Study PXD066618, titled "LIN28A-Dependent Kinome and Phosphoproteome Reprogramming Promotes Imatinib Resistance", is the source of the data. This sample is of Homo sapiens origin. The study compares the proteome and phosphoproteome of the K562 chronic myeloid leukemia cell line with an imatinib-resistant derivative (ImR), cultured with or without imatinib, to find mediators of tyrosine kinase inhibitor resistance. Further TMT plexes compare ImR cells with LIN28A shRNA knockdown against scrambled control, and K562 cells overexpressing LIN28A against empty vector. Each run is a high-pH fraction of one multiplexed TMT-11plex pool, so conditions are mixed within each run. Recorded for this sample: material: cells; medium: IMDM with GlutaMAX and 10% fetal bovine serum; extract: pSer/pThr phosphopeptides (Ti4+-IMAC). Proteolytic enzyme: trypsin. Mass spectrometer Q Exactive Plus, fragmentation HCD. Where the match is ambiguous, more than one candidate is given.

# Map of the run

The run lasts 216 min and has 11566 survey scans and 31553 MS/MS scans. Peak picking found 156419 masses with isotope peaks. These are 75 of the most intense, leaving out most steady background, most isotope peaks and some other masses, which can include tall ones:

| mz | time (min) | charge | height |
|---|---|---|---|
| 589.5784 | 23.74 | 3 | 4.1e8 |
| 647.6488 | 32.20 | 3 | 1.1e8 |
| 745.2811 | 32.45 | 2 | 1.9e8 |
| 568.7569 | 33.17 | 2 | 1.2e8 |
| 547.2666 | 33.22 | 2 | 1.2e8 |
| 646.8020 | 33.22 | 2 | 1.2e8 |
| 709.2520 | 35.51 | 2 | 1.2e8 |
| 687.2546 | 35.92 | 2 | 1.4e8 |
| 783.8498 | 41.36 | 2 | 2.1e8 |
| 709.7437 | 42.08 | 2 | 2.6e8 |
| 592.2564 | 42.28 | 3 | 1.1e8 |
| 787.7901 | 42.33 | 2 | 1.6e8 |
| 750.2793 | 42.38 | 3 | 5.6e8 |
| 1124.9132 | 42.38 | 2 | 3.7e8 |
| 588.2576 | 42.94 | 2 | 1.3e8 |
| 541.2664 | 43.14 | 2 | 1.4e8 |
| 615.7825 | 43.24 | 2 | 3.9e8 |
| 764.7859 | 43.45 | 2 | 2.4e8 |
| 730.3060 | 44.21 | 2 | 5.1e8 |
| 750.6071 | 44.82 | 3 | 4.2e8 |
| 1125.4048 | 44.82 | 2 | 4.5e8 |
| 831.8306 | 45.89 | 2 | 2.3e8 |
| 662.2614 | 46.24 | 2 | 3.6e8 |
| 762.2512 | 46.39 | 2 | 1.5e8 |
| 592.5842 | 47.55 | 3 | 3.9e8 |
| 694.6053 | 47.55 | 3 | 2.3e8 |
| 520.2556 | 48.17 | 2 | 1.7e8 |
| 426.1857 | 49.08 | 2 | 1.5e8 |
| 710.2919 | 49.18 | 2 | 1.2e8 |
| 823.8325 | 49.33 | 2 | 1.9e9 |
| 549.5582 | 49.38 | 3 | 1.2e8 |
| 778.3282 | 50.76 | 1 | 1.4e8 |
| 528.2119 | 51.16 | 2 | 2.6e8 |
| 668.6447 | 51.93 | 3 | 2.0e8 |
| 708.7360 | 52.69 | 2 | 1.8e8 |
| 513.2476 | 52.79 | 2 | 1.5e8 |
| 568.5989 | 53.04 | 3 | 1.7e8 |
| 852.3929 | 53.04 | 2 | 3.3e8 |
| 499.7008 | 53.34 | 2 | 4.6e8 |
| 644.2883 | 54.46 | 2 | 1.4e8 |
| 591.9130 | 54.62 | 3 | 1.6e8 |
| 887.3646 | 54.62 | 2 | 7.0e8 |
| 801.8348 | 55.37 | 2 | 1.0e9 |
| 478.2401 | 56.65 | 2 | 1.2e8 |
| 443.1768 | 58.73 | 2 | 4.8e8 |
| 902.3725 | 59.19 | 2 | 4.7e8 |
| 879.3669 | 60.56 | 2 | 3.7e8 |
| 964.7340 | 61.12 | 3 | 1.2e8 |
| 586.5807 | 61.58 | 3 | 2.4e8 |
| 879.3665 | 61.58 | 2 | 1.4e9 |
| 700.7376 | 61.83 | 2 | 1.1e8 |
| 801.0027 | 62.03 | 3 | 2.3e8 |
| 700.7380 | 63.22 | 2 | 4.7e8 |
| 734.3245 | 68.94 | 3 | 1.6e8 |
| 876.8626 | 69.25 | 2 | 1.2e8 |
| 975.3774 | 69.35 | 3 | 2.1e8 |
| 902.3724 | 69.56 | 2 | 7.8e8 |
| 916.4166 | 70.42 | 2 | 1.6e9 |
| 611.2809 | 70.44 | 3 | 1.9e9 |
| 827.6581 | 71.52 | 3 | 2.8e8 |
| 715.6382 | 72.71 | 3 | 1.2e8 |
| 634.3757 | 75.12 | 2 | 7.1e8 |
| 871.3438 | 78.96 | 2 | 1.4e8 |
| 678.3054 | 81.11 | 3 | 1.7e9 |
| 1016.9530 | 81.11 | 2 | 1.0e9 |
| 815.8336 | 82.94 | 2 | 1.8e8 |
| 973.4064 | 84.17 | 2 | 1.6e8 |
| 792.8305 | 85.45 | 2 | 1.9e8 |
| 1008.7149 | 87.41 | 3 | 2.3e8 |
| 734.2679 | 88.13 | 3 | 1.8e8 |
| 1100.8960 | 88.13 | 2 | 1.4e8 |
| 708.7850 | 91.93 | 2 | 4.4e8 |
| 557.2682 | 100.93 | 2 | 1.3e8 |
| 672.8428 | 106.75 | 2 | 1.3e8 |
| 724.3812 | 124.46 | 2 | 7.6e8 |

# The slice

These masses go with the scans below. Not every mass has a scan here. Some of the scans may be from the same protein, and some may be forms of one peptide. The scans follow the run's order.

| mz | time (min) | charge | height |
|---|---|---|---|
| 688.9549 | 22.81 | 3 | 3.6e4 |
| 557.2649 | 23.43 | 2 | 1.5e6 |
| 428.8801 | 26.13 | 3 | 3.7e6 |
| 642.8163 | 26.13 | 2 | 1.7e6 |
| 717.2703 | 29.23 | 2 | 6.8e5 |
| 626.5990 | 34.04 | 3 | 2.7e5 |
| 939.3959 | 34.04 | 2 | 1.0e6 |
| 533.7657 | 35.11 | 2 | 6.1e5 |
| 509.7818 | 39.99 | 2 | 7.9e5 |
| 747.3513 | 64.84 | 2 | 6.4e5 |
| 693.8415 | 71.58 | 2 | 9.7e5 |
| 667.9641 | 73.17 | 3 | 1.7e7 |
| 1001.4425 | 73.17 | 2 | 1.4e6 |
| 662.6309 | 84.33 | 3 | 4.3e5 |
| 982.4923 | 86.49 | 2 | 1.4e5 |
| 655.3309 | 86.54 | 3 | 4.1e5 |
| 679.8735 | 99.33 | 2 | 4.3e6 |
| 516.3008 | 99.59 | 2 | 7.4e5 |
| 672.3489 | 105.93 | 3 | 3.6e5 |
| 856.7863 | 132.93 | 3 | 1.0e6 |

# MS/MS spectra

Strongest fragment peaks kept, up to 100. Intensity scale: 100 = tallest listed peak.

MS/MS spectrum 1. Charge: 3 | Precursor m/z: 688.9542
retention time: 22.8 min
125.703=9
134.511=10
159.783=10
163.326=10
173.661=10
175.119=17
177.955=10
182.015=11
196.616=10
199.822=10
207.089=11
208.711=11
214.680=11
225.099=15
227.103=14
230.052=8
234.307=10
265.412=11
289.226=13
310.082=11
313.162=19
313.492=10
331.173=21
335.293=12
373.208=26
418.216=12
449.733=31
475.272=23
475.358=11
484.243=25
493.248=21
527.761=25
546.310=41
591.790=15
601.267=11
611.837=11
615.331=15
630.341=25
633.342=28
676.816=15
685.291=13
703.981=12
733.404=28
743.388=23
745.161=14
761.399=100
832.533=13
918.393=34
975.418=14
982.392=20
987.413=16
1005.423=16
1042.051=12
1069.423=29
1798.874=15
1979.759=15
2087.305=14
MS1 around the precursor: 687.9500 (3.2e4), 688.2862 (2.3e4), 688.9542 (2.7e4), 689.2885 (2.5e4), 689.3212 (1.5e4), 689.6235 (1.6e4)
Sequences that fit:
  [+229.1629]-SSAASQHSS[+79.9663]QM[+15.9949]SSDSSR (weak)
  [+229.1629]-SSAASQHSSQM[+15.9949]SSDSS[+79.9663]R (very weak)
  [+229.1629]-SSAASQHSSQM[+15.9949]SSDS[+79.9663]SR (very weak)
The site of the modification is ambiguous.
Source protein: Histone-lysine N-methyltransferase 2A (KMT2A, Q03164)
Peak identities (best match):
* 175.119 = y1
* 207.089 = internal HS-H2O
* 225.099 = internal HS
* 331.173 = y3-H2O
* 449.733 = b7++
* 475.272 = b3
* 484.243 = b8-H2O++
* 493.248 = b8++
* 527.761 = b9-H3PO4++
* 546.310 = b4
* 591.790 = b10-H3PO4++
* 615.331 = b5-H2O
* 633.342 = b5
* 733.404 = a6
* 743.388 = b6-H2O
* 761.399 = b6
* 982.392 = y9-H3PO4
* 1069.423 = y10-H3PO4

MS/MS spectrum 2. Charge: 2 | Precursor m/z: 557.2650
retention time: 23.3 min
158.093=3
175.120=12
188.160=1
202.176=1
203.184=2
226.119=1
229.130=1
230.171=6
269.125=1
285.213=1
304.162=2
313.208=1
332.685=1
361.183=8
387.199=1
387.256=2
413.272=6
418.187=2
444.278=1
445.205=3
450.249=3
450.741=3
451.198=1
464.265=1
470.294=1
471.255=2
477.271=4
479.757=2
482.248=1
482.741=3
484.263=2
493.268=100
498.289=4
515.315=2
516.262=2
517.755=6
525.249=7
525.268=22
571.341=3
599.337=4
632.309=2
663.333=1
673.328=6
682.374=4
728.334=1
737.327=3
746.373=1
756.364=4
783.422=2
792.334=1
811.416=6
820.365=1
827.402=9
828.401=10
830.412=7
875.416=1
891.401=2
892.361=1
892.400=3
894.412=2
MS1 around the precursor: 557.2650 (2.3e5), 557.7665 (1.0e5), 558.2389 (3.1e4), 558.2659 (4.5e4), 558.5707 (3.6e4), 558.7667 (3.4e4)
Sequences that fit:
  [+229.1629]-M[+15.9949]GQTM[+15.9949]ER (strong)
Source protein: Heterogeneous nuclear ribonucleoprotein M (HNRNPM, P52272)
Peak identities:
* 158.093 = y1-NH3
* 175.120 = y1
* 230.171 = whole tag
* 304.162 = y2
* 387.199 = y3-CH4SO
* 451.198 = y3
* 498.289 = b3-CH4SO
* 525.268 = precursor-CH4SO++
* 599.337 = b4-CH4SO
* 663.333 = b4
* 673.328 = y6-CH4SO
* 737.327 = y6
* 746.373 = b5-CH4SO
* 875.416 = b6-CH4SO

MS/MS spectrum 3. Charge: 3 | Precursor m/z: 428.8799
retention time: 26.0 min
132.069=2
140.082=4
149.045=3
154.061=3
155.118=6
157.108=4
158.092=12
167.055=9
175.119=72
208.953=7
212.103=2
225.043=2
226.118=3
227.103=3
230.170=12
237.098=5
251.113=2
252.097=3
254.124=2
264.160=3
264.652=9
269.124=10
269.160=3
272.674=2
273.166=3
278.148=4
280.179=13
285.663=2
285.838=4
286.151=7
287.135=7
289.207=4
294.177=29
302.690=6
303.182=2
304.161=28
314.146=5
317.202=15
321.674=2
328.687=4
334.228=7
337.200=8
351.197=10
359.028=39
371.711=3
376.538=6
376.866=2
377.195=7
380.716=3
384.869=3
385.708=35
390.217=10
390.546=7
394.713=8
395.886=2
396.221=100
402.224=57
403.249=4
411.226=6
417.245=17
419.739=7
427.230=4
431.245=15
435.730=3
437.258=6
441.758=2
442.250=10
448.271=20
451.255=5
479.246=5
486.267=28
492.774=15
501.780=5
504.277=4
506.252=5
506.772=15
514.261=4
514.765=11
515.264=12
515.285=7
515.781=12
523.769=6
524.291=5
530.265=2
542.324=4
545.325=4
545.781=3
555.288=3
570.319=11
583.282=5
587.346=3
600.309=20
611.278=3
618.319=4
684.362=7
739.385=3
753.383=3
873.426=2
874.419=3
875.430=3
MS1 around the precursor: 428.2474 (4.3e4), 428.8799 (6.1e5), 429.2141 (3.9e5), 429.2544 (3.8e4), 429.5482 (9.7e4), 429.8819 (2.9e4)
Sequences that fit:
  [+229.1629]-SNRNS[+79.9663]IER (very strong)
Source protein: Arginine/serine-rich protein PNISR (PNISR, Q8TF01)
Peak identities:
* 157.108 = y1-H2O
* 158.092 = y1-NH3
* 175.119 = y1
* 230.170 = whole tag
* 285.663 = b3-NH3++
* 286.151 = y2-H2O
* 287.135 = y2-NH3
* 289.207 = a1
* 294.177 = b3++
* 304.161 = y2
* 317.202 = b1
* 351.197 = b4++
* 385.708 = b5-H3PO4++
* 396.221 = precursor-H3PO4+++
* 403.249 = a2
* 417.245 = y3
* 431.245 = b2
* 435.730 = y7-H3PO4++
* 442.250 = b6-H3PO4++
* 486.267 = y4-H3PO4
* 506.772 = b7-H3PO4++
* 570.319 = b3-NH3
* 587.346 = b3
* 600.309 = y5-H3PO4
* 684.362 = b4-NH3

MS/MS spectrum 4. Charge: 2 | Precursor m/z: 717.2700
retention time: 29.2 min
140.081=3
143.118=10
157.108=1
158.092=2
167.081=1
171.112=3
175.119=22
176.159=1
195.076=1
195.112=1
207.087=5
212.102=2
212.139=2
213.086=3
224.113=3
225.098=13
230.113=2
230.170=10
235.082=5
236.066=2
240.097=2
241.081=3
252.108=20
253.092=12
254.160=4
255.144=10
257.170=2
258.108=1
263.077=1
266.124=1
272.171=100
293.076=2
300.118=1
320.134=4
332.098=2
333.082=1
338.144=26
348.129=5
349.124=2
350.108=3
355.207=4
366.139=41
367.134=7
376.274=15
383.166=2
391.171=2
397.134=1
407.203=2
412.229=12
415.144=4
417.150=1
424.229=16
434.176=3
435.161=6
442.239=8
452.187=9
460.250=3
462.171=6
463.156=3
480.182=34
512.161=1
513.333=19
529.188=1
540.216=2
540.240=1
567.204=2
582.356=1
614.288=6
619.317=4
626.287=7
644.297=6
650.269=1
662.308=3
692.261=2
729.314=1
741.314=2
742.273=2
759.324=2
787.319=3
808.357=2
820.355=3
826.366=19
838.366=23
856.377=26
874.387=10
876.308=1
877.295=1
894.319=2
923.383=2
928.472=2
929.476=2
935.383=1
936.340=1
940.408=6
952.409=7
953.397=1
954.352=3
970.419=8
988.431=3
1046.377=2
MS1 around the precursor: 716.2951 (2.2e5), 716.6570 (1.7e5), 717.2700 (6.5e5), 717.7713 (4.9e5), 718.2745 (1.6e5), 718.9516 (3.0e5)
Sequences that fit:
  [+42.0106]-ADHNPDSDST[+79.9663]PR (very strong)
Source protein: Centromere protein T (CENPT, Q96BT3)
Peak identities:
* 157.108 = y1-H2O
* 158.092 = y1-NH3
* 175.119 = y1
* 212.102 = internal NP
* 213.086 = internal PD
* 224.113 = internal HN-CO
* 225.098 = internal DH-CO
* 252.108 = internal HN
* 253.092 = internal DH
* 254.160 = y2-H2O
* 255.144 = y2-NH3
* 272.171 = y2
* 300.118 = internal PDS
* 338.144 = a3
* 348.129 = b3-H2O
* 355.207 = y3-H3PO4
* 366.139 = b3
* 367.134 = internal DHN
* 415.144 = internal PDSD
* 442.239 = y4-H3PO4
* 452.187 = a4
* 462.171 = b4-H2O
* 463.156 = b4-NH3
* 480.182 = b4
* 540.216 = y4
* 644.297 = y6-H3PO4
* 692.261 = b6
* 742.273 = y6
* 759.324 = y7-H3PO4
* 856.377 = y8-H3PO4
* 876.308 = b8-H2O
* 877.295 = b8-NH3
* 894.319 = b8
* 936.340 = y8-H2O
* 954.352 = y8
* 970.419 = y9-H3PO4

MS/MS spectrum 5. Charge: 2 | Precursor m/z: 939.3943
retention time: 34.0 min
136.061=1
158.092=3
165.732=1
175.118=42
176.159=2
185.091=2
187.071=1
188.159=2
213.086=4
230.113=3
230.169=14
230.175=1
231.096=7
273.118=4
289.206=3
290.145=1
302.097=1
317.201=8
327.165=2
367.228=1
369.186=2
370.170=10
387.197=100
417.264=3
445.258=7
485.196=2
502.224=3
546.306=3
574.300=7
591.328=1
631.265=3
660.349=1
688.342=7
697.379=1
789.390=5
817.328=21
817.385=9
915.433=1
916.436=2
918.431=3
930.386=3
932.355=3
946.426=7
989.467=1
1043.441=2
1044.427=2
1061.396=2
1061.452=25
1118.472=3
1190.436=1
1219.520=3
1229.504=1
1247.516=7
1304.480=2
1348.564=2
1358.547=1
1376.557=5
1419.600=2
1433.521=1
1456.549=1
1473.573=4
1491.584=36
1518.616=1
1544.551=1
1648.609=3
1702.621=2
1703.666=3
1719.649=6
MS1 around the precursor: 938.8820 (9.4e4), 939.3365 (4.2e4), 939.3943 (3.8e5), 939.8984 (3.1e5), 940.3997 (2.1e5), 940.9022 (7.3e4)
Sequences that fit:
  [+229.1629]-SQENEEDGEEDPDR (very strong)
Source protein: Presenilin-2 (PSEN2, P49810)
Peak identities:
* 158.092 = y1-NH3
* 175.118 = y1
* 185.091 = internal DP-CO
* 187.071 = internal GE
* 213.086 = internal DP
* 230.169 = whole tag
* 273.118 = y2-NH3
* 289.206 = a1
* 290.145 = y2
* 302.097 = internal EDG
* 317.201 = b1
* 369.186 = y3-H2O
* 370.170 = y3-NH3
* 387.197 = y3
* 417.264 = a2
* 445.258 = b2
* 485.196 = y4-NH3
* 502.224 = y4
* 546.306 = a3
* 574.300 = b3
* 631.265 = y5
* 660.349 = a4
* 688.342 = b4
* 789.390 = a5
* 817.328 = y7
* 817.385 = b5
* 918.431 = a6
* 930.386 = precursor-H2O++
* 932.355 = y8
* 946.426 = b6
* 1043.441 = b7-H2O
* 1044.427 = b7-NH3
* 1061.396 = y9
* 1061.452 = b7
* 1118.472 = b8
* 1190.436 = y10
* 1219.520 = a9
* 1229.504 = b9-H2O
* 1247.516 = b9
* 1304.480 = y11
* 1348.564 = a10
* 1358.547 = b10-H2O
* 1376.557 = b10
* 1433.521 = y12
* 1473.573 = b11-H2O
* 1491.584 = b11
* 1544.551 = y13-NH3
* 1703.666 = b13

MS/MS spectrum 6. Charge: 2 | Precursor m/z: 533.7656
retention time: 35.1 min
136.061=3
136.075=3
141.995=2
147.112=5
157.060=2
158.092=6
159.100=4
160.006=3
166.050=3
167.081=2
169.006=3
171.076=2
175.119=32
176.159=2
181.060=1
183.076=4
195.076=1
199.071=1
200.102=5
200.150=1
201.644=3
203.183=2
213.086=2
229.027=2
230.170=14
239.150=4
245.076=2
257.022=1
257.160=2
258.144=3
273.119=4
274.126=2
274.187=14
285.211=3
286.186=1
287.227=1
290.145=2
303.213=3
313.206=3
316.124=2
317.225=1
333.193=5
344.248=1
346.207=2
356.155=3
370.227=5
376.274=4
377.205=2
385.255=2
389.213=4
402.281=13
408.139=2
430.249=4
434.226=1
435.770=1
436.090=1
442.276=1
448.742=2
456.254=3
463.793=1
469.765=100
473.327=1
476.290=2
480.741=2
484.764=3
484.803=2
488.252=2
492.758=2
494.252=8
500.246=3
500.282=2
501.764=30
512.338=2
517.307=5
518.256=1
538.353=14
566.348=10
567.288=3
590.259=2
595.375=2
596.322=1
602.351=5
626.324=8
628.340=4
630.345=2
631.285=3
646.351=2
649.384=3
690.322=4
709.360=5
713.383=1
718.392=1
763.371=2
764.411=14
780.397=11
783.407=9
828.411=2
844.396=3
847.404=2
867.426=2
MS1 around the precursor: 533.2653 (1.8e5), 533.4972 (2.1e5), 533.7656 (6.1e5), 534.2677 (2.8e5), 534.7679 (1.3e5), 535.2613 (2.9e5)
Sequences that fit:
  [+229.1629]-M[+15.9949]GPVM[+15.9949]DR (strong)
Source protein: Heterogeneous nuclear ribonucleoprotein M (HNRNPM, P52272)
Peak identities:
* 158.092 = y1-NH3
* 175.119 = y1
* 230.170 = whole tag
* 273.119 = y2-NH3
* 290.145 = y2
* 370.227 = b2-CH4SO
* 377.205 = b1
* 434.226 = b2
* 501.764 = precursor-CH4SO++
* 566.348 = b4-CH4SO
* 602.351 = a4
* 626.324 = y6-CH4SO
* 630.345 = b4
* 690.322 = y6
* 713.383 = b5-CH4SO
* 828.411 = b6-CH4SO

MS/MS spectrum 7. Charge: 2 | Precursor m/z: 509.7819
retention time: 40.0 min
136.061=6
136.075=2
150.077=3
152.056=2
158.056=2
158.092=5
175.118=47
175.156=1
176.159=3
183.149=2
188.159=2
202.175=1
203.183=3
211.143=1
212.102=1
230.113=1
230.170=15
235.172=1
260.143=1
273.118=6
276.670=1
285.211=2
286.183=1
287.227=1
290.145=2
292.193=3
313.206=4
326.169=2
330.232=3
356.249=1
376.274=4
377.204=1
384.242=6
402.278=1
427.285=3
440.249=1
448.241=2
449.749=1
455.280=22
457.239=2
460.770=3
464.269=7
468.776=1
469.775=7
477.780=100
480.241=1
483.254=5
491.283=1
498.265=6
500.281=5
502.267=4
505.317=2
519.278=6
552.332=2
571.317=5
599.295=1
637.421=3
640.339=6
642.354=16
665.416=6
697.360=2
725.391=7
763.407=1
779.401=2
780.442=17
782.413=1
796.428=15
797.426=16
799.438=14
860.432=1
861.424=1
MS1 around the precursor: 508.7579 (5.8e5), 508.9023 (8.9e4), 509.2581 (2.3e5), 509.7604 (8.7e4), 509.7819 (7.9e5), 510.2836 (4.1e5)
Sequences that fit:
  [+229.1629]-M[+15.9949]AAPIDR (very strong)
Source protein: Heterogeneous nuclear ribonucleoprotein M (HNRNPM, P52272)
Peak identities:
* 158.092 = y1-NH3
* 175.118 = y1
* 230.170 = whole tag
* 273.118 = y2-NH3
* 290.145 = y2
* 326.169 = internal PID
* 377.204 = b1
* 384.242 = b2-CH4SO
* 448.241 = b2
* 455.280 = b3-CH4SO
* 477.780 = precursor-CH4SO++
* 483.254 = y4-NH3
* 491.283 = a3
* 500.281 = y4
* 519.278 = b3
* 552.332 = b4-CH4SO
* 571.317 = y5
* 642.354 = y6
* 665.416 = b5-CH4SO
* 780.442 = b6-CH4SO

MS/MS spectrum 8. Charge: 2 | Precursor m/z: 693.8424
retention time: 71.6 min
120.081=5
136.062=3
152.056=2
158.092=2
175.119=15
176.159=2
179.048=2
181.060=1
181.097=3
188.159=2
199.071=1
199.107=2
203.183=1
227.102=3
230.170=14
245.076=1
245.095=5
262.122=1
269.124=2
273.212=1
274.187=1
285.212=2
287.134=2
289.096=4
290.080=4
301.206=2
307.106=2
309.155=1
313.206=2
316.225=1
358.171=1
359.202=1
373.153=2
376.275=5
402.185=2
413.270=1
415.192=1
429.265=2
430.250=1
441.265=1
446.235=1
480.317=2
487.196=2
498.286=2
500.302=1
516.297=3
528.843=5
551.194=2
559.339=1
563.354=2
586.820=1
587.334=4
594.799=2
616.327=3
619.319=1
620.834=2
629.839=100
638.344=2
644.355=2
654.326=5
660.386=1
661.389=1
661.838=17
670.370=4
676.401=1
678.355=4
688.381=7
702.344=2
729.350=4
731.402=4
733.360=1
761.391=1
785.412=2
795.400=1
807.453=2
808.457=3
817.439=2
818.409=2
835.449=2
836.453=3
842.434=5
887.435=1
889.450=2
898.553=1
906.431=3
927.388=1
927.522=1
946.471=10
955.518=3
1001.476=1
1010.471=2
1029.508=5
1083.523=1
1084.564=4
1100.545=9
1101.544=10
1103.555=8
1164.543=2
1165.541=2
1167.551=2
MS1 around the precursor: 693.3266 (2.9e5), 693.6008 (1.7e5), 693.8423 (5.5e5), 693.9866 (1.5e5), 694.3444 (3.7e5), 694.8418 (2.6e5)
Sequences that fit: no reliable match

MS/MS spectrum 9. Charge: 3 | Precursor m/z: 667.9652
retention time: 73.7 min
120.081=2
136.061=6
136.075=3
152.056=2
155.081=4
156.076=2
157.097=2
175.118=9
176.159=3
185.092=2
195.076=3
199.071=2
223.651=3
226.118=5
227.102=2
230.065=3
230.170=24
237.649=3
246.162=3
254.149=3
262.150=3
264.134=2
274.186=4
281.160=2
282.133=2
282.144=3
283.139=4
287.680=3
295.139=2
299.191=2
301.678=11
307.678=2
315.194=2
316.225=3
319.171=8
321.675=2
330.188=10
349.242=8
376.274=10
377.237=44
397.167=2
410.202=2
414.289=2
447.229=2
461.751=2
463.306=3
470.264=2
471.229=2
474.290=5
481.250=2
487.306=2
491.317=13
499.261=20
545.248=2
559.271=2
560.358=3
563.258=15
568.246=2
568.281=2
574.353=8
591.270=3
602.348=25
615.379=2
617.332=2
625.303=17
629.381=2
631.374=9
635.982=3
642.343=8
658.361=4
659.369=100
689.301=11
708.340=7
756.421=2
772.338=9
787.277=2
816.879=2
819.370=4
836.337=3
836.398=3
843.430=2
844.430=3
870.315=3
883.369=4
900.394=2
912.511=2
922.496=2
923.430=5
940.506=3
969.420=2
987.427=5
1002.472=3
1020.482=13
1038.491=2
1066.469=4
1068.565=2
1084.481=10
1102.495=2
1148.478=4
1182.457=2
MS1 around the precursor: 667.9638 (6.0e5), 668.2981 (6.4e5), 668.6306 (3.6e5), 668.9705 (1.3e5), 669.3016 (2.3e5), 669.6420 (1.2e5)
Sequences that fit:
  [+229.1629]-FPQGPPSQM[+15.9949]GS[+79.9663]PM[+15.9949]GSR (very strong)
Source protein: Paraspeckle component 1 (PSPC1, Q8WXF1)
Peak identities:
* 120.081 = immonium F
* 155.081 = internal GP
* 157.097 = internal PS-CO
* 175.118 = y1
* 185.092 = internal PS
* 226.118 = internal PQ
* 230.170 = whole tag
* 262.150 = y2
* 264.134 = internal PPS-H2O
* 282.133 = y5++
* 282.144 = internal PPS
* 283.139 = internal PQG
* 319.171 = y3
* 349.242 = a1
* 377.237 = b1
* 410.202 = internal PPSQ
* 474.290 = b2
* 499.261 = y5-CH4SO
* 545.248 = y5-H2O
* 563.258 = y5
* 574.353 = a3
* 602.348 = b3
* 631.374 = a4
* 642.343 = b4-NH3
* 659.369 = b4
* 689.301 = y7-H3PO4
* 756.421 = b5
* 787.277 = y7
* 836.337 = y8-H3PO4
* 870.315 = y8-CH4SO
* 912.511 = a7
* 922.496 = b7-H2O
* 940.506 = b7
* 1068.565 = b8
* 1148.478 = y11-H3PO4
* 1182.457 = y11-CH4SO

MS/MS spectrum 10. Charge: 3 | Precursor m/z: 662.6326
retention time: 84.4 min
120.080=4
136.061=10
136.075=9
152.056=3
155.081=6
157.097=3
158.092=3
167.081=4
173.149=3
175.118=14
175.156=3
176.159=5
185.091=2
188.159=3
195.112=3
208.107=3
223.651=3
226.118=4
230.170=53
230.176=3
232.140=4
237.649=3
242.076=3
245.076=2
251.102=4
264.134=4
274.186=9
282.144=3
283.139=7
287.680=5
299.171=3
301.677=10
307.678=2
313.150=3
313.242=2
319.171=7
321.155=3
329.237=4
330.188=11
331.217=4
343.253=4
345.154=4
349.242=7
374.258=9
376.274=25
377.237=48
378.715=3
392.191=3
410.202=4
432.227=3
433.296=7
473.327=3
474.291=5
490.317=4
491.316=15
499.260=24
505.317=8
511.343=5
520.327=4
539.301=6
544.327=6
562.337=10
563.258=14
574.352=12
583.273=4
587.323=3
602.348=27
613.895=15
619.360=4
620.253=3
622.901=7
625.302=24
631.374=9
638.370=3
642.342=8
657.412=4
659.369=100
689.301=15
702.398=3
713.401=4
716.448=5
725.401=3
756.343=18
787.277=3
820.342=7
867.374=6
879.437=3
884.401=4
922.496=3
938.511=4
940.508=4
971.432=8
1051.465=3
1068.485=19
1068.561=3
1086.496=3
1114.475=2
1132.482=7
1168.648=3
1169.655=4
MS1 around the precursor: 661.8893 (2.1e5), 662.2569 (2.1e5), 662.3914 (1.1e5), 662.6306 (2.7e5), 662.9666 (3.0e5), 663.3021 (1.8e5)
Against scan 9, this peptide measures about 16.00 Da lighter. Recurring here: scan 9's b3, b4, b7, b8, y1, y3, y5 and y7.
Sequences that fit:
  [+229.1629]-FPQGPPSQMGS[+79.9663]PM[+15.9949]GSR (very strong)
Source protein: Paraspeckle component 1 (PSPC1, Q8WXF1)
Peak identities:
* 120.080 = immonium F
* 158.092 = y1-NH3
* 175.118 = y1
* 230.170 = whole tag
* 264.134 = internal PPS-H2O
* 282.144 = internal PPS
* 283.139 = internal PQG
* 313.150 = internal PSQ
* 319.171 = y3
* 345.154 = y7-H3PO4++
* 349.242 = a1
* 377.237 = b1
* 410.202 = internal PPSQ
* 474.291 = b2
* 499.260 = y5-CH4SO
* 563.258 = y5
* 574.352 = a3
* 602.348 = b3
* 631.374 = a4
* 642.342 = b4-NH3
* 659.369 = b4
* 689.301 = y7-H3PO4
* 756.343 = y15-H3PO4++
* 787.277 = y7
* 820.342 = y8-H3PO4
* 922.496 = b7-H2O
* 940.508 = b7
* 1068.561 = b8
* 1132.482 = y11-H3PO4

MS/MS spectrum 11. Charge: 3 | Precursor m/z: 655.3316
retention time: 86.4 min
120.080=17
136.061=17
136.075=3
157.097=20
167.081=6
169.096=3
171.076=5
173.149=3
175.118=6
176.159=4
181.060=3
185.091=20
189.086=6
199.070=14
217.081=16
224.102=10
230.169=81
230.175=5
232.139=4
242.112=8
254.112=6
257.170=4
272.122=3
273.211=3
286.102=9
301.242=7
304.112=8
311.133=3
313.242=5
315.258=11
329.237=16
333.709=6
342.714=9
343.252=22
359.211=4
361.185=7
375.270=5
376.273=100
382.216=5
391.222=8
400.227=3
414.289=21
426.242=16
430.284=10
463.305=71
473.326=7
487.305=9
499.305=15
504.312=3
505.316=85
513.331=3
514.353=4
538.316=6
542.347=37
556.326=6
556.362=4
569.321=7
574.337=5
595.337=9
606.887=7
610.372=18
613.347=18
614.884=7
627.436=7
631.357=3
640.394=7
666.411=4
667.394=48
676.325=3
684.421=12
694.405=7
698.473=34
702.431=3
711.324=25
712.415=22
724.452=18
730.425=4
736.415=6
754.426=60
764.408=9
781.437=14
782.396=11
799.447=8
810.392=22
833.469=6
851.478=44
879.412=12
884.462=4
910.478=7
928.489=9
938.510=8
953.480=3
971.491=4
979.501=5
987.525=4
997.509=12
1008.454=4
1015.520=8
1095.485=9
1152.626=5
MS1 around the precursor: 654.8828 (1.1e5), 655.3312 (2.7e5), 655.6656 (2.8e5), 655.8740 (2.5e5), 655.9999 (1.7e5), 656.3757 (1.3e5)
Sequences that fit:
  [+229.1629]-VTS[+79.9663]GGVSESPSGFSK[+229.1629] (very strong)
Source protein: Serine/threonine-protein kinase Chk1 (CHEK1, O14757)
Peak identities:
* 120.080 = immonium F
* 157.097 = internal GV
* 167.081 = internal SP-H2O
* 185.091 = internal SP
* 189.086 = internal SE-CO
* 199.070 = internal SE-H2O
* 217.081 = internal SE
* 224.102 = internal PSG-H2O
* 230.169 = whole tag
* 242.112 = internal PSG
* 254.112 = internal SPS-H2O
* 272.122 = internal SPS
* 286.102 = internal SES-H2O
* 301.242 = a1
* 304.112 = internal SES
* 329.237 = b1
* 376.273 = y1
* 426.242 = y6++
* 430.284 = b2
* 463.305 = y2
* 499.305 = b3-H3PO4
* 556.326 = b4-H3PO4
* 610.372 = y3
* 613.347 = b5-H3PO4
* 667.394 = y4
* 711.324 = b5
* 712.415 = b6-H3PO4
* 736.415 = y5-H2O
* 754.426 = y5
* 782.396 = a6
* 799.447 = b7-H3PO4
* 810.392 = b6
* 833.469 = y6-H2O
* 851.478 = y6
* 879.412 = b7-H2O
* 928.489 = b8-H3PO4
* 938.510 = y7
* 1008.454 = b8-H2O
* 1015.520 = b9-H3PO4
* 1095.485 = b9-H2O

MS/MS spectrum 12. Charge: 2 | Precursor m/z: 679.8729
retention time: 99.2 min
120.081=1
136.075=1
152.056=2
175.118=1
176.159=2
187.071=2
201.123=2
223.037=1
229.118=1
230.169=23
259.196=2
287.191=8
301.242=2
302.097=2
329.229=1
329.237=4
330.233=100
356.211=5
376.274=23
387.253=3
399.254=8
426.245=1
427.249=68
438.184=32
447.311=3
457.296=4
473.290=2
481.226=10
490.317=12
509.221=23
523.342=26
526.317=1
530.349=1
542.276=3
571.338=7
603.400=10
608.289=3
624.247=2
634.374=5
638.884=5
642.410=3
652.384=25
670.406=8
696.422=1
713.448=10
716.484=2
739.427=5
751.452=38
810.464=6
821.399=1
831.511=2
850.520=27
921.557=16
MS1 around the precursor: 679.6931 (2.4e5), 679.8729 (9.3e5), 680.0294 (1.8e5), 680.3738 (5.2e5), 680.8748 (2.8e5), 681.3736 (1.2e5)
Sequences that fit:
  [+229.1629]-GC[+47.9847]AVVEFK[+229.1629] (strong)
Source protein: Heterogeneous nuclear ribonucleoprotein M (HNRNPM, P52272)
Peak identities:
* 120.081 = immonium F
* 201.123 = internal VE-CO
* 223.037 = internal C[+47.9847]A
* 229.118 = internal VE
* 230.169 = whole tag
* 259.196 = a1
* 287.191 = b1
* 376.274 = y1
* 438.184 = b2
* 481.226 = a3
* 509.221 = b3
* 523.342 = y2
* 608.289 = b4
* 634.374 = y3-H2O
* 652.384 = y3
* 751.452 = y4
* 850.520 = y5
* 921.557 = y6

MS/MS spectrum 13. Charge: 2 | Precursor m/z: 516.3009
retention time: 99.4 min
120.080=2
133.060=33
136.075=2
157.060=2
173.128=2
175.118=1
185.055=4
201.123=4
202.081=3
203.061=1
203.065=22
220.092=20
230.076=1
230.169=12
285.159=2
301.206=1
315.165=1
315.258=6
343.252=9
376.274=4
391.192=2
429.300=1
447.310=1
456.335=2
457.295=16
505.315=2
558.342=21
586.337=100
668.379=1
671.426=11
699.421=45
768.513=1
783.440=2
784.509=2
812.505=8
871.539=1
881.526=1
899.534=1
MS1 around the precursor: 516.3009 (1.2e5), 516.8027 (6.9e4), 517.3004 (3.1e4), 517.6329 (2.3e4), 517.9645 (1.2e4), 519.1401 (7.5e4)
Sequences that fit:
  [+229.1629]-INEILSN (very strong)
Source protein: Heterogeneous nuclear ribonucleoprotein M (HNRNPM, P52272)
Peak identities:
* 133.060 = y1
* 173.128 = internal LS-CO
* 201.123 = internal LS
* 202.081 = y2-H2O
* 203.065 = y2-NH3
* 220.092 = y2
* 230.169 = whole tag
* 315.165 = y3-H2O
* 315.258 = a1
* 343.252 = b1
* 429.300 = a2
* 457.295 = b2
* 558.342 = a3
* 586.337 = b3
* 671.426 = a4
* 699.421 = b4
* 784.509 = a5
* 812.505 = b5
* 871.539 = a6
* 881.526 = b6-H2O
* 899.534 = b6

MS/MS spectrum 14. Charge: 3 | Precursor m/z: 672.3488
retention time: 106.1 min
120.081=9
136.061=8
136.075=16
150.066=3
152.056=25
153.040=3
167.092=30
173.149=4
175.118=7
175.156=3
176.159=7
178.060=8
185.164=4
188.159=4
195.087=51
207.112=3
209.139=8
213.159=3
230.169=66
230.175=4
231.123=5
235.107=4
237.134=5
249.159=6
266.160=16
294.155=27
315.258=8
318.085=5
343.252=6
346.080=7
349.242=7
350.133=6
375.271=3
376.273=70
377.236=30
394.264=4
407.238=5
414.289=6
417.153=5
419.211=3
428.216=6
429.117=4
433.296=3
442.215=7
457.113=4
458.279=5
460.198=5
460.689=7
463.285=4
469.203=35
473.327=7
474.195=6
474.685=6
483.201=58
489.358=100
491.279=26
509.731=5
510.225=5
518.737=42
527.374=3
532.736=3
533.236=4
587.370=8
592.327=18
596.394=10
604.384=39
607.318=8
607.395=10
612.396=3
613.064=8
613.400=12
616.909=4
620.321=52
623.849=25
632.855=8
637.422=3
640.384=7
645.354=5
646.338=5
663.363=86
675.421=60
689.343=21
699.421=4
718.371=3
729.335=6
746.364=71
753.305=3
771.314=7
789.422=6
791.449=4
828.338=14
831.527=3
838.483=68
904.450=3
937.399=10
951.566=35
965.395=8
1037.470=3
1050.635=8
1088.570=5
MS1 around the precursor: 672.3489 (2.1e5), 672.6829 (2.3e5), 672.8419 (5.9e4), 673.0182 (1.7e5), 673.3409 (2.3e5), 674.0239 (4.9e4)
Sequences that fit:
  [+229.1629]-FNEC[+47.9847]GHVLYADIK[+229.1629] (strong)
Source protein: Heterogeneous nuclear ribonucleoprotein M (HNRNPM, P52272)
Peak identities:
* 120.081 = immonium F
* 136.075 = immonium Y
* 167.092 = internal GH-CO
* 185.164 = internal VL-CO
* 195.087 = internal GH
* 207.112 = internal YA-CO
* 209.139 = internal HV-CO
* 213.159 = internal VL
* 230.169 = whole tag
* 235.107 = internal YA
* 237.134 = internal HV
* 294.155 = internal GHV
* 346.080 = internal C[+47.9847]GH
* 349.242 = a1
* 350.133 = internal YAD
* 376.273 = y1
* 377.236 = b1
* 407.238 = internal GHVL
* 463.285 = a2
* 474.195 = b6-H2O++
* 474.685 = b6-NH3++
* 483.201 = b6++
* 489.358 = y2
* 491.279 = b2
* 532.736 = b7++
* 533.236 = b7++ isotope
* 592.327 = a3
* 604.384 = y3
* 620.321 = b3
* 675.421 = y4
* 753.305 = b4-H2O
* 771.314 = b4
* 828.338 = b5
* 838.483 = y5
* 937.399 = a6
* 951.566 = y6
* 965.395 = b6
* 1050.635 = y7

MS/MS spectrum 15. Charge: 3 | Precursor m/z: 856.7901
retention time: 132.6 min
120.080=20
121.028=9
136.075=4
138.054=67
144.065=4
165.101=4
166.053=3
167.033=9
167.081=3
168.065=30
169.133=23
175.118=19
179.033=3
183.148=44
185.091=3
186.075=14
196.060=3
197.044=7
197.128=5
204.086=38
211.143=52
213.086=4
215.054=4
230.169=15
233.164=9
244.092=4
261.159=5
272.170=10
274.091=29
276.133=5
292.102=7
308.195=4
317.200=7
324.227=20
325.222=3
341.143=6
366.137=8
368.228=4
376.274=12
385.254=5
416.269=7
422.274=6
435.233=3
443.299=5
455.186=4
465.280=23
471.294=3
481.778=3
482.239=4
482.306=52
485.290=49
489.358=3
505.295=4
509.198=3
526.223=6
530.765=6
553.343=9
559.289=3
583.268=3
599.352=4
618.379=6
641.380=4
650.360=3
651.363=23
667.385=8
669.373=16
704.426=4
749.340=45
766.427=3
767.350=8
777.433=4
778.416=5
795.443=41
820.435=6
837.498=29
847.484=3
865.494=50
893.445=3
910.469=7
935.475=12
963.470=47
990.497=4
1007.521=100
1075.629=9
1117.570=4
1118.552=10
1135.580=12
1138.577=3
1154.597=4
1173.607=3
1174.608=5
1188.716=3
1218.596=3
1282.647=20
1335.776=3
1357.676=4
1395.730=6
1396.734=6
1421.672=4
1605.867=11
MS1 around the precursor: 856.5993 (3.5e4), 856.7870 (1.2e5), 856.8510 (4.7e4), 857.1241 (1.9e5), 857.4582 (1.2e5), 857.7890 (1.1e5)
Sequences that fit:
  [+229.1629]-SVS[+79.9663]PSPVPLLFQPDQNAPPIR (very strong)
Source protein: Isoform 2 of Kinesin-like protein KIF23 (KIF23, Q02241-2) (or a close relative)
Peak identities:
* 120.080 = immonium F
* 167.081 = internal PS-H2O
* 169.133 = internal PV-CO
* 175.118 = y1
* 183.148 = internal PL-CO
* 185.091 = internal PS
* 197.128 = internal PV
* 211.143 = internal PL
* 213.086 = internal PD
* 230.169 = whole tag
* 233.164 = internal LF-CO
* 244.092 = internal DQ
* 261.159 = internal LF
* 276.133 = internal FQ
* 308.195 = internal PPI
* 317.200 = b1
* 324.227 = internal PLL
* 341.143 = internal QPD
* 368.228 = y3-NH3
* 385.254 = y3
* 416.269 = b2
* 455.186 = internal PDQN
* 465.280 = y4-NH3
* 471.294 = internal PLLF
* 482.306 = y4
* 485.290 = b3-H3PO4
* 526.223 = internal PDQNA
* 553.343 = y5
* 559.289 = y10-H2O++
* 583.268 = b3
* 599.352 = internal PLLFQ
* 650.360 = y6-NH3
* 667.385 = y6
* 669.373 = b5-H3PO4
* 749.340 = b5-H2O
* 766.427 = b6-H3PO4
* 767.350 = b5
* 778.416 = y7-NH3
* 795.443 = y7
* 865.494 = b7-H3PO4
* 893.445 = y8-NH3
* 910.469 = y8
* 935.475 = a7
* 963.470 = b7
* 990.497 = y9-NH3
* 1007.521 = y9
* 1075.629 = b9-H3PO4
* 1117.570 = y10-H2O
* 1118.552 = y10-NH3
* 1135.580 = y10
* 1173.607 = b9
* 1188.716 = b10-H3PO4
* 1282.647 = y11
* 1335.776 = b11-H3PO4
* 1395.730 = y12
* 1396.734 = y12 isotope
* 1605.867 = y14

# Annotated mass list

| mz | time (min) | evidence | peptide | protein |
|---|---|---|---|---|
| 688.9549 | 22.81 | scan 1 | [+229.1629]-SSAASQHSS[+79.9663]QM[+15.9949]SSDSSR (site uncertain) | KMT2A |
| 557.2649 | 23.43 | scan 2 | [+229.1629]-M[+15.9949]GQTM[+15.9949]ER | HNRNPM |
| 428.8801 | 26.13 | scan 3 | [+229.1629]-SNRNS[+79.9663]IER | PNISR |
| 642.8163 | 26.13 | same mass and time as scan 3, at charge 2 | [+229.1629]-SNRNS[+79.9663]IER | PNISR |
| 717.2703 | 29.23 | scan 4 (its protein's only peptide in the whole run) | [+42.0106]-ADHNPDSDST[+79.9663]PR | CENPT (rests on one peptide) |
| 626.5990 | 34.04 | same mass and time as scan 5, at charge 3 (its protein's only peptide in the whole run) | [+229.1629]-SQENEEDGEEDPDR | PSEN2 (rests on one peptide) |
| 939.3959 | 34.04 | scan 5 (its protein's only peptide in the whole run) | [+229.1629]-SQENEEDGEEDPDR | PSEN2 (rests on one peptide) |
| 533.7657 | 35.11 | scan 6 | [+229.1629]-M[+15.9949]GPVM[+15.9949]DR | HNRNPM |
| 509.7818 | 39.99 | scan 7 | [+229.1629]-M[+15.9949]AAPIDR | HNRNPM |
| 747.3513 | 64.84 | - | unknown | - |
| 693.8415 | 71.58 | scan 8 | unknown | - |
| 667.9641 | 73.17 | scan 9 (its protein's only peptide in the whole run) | [+229.1629]-FPQGPPSQM[+15.9949]GS[+79.9663]PM[+15.9949]GSR | PSPC1 (rests on one peptide) |
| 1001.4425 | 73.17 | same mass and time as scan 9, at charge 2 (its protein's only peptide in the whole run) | [+229.1629]-FPQGPPSQM[+15.9949]GS[+79.9663]PM[+15.9949]GSR | PSPC1 (rests on one peptide) |
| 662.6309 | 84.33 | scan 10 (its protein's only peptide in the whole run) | [+229.1629]-FPQGPPSQMGS[+79.9663]PM[+15.9949]GSR | PSPC1 (rests on one peptide) |
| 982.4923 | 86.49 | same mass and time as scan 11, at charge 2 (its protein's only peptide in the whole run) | [+229.1629]-VTS[+79.9663]GGVSESPSGFSK[+229.1629] | CHEK1 (rests on one peptide) |
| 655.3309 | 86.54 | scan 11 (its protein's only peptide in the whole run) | [+229.1629]-VTS[+79.9663]GGVSESPSGFSK[+229.1629] | CHEK1 (rests on one peptide) |
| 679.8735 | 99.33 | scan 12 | [+229.1629]-GC[+47.9847]AVVEFK[+229.1629] | HNRNPM |
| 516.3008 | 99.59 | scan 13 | [+229.1629]-INEILSN | HNRNPM |
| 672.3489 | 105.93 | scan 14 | [+229.1629]-FNEC[+47.9847]GHVLYADIK[+229.1629] | HNRNPM |
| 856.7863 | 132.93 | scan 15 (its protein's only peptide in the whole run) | [+229.1629]-SVS[+79.9663]PSPVPLLFQPDQNAPPIR | KIF23 (or a close relative) (rests on one peptide) |

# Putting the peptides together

- Scans 2, 6, 7, 12, 13 and 14: 6 peptides of Heterogeneous nuclear ribonucleoprotein M (HNRNPM, P52272). These scans cover residues 113-120, 372-378, 472-478, 497-503, 544-550 and 673-685 of its 730 residues.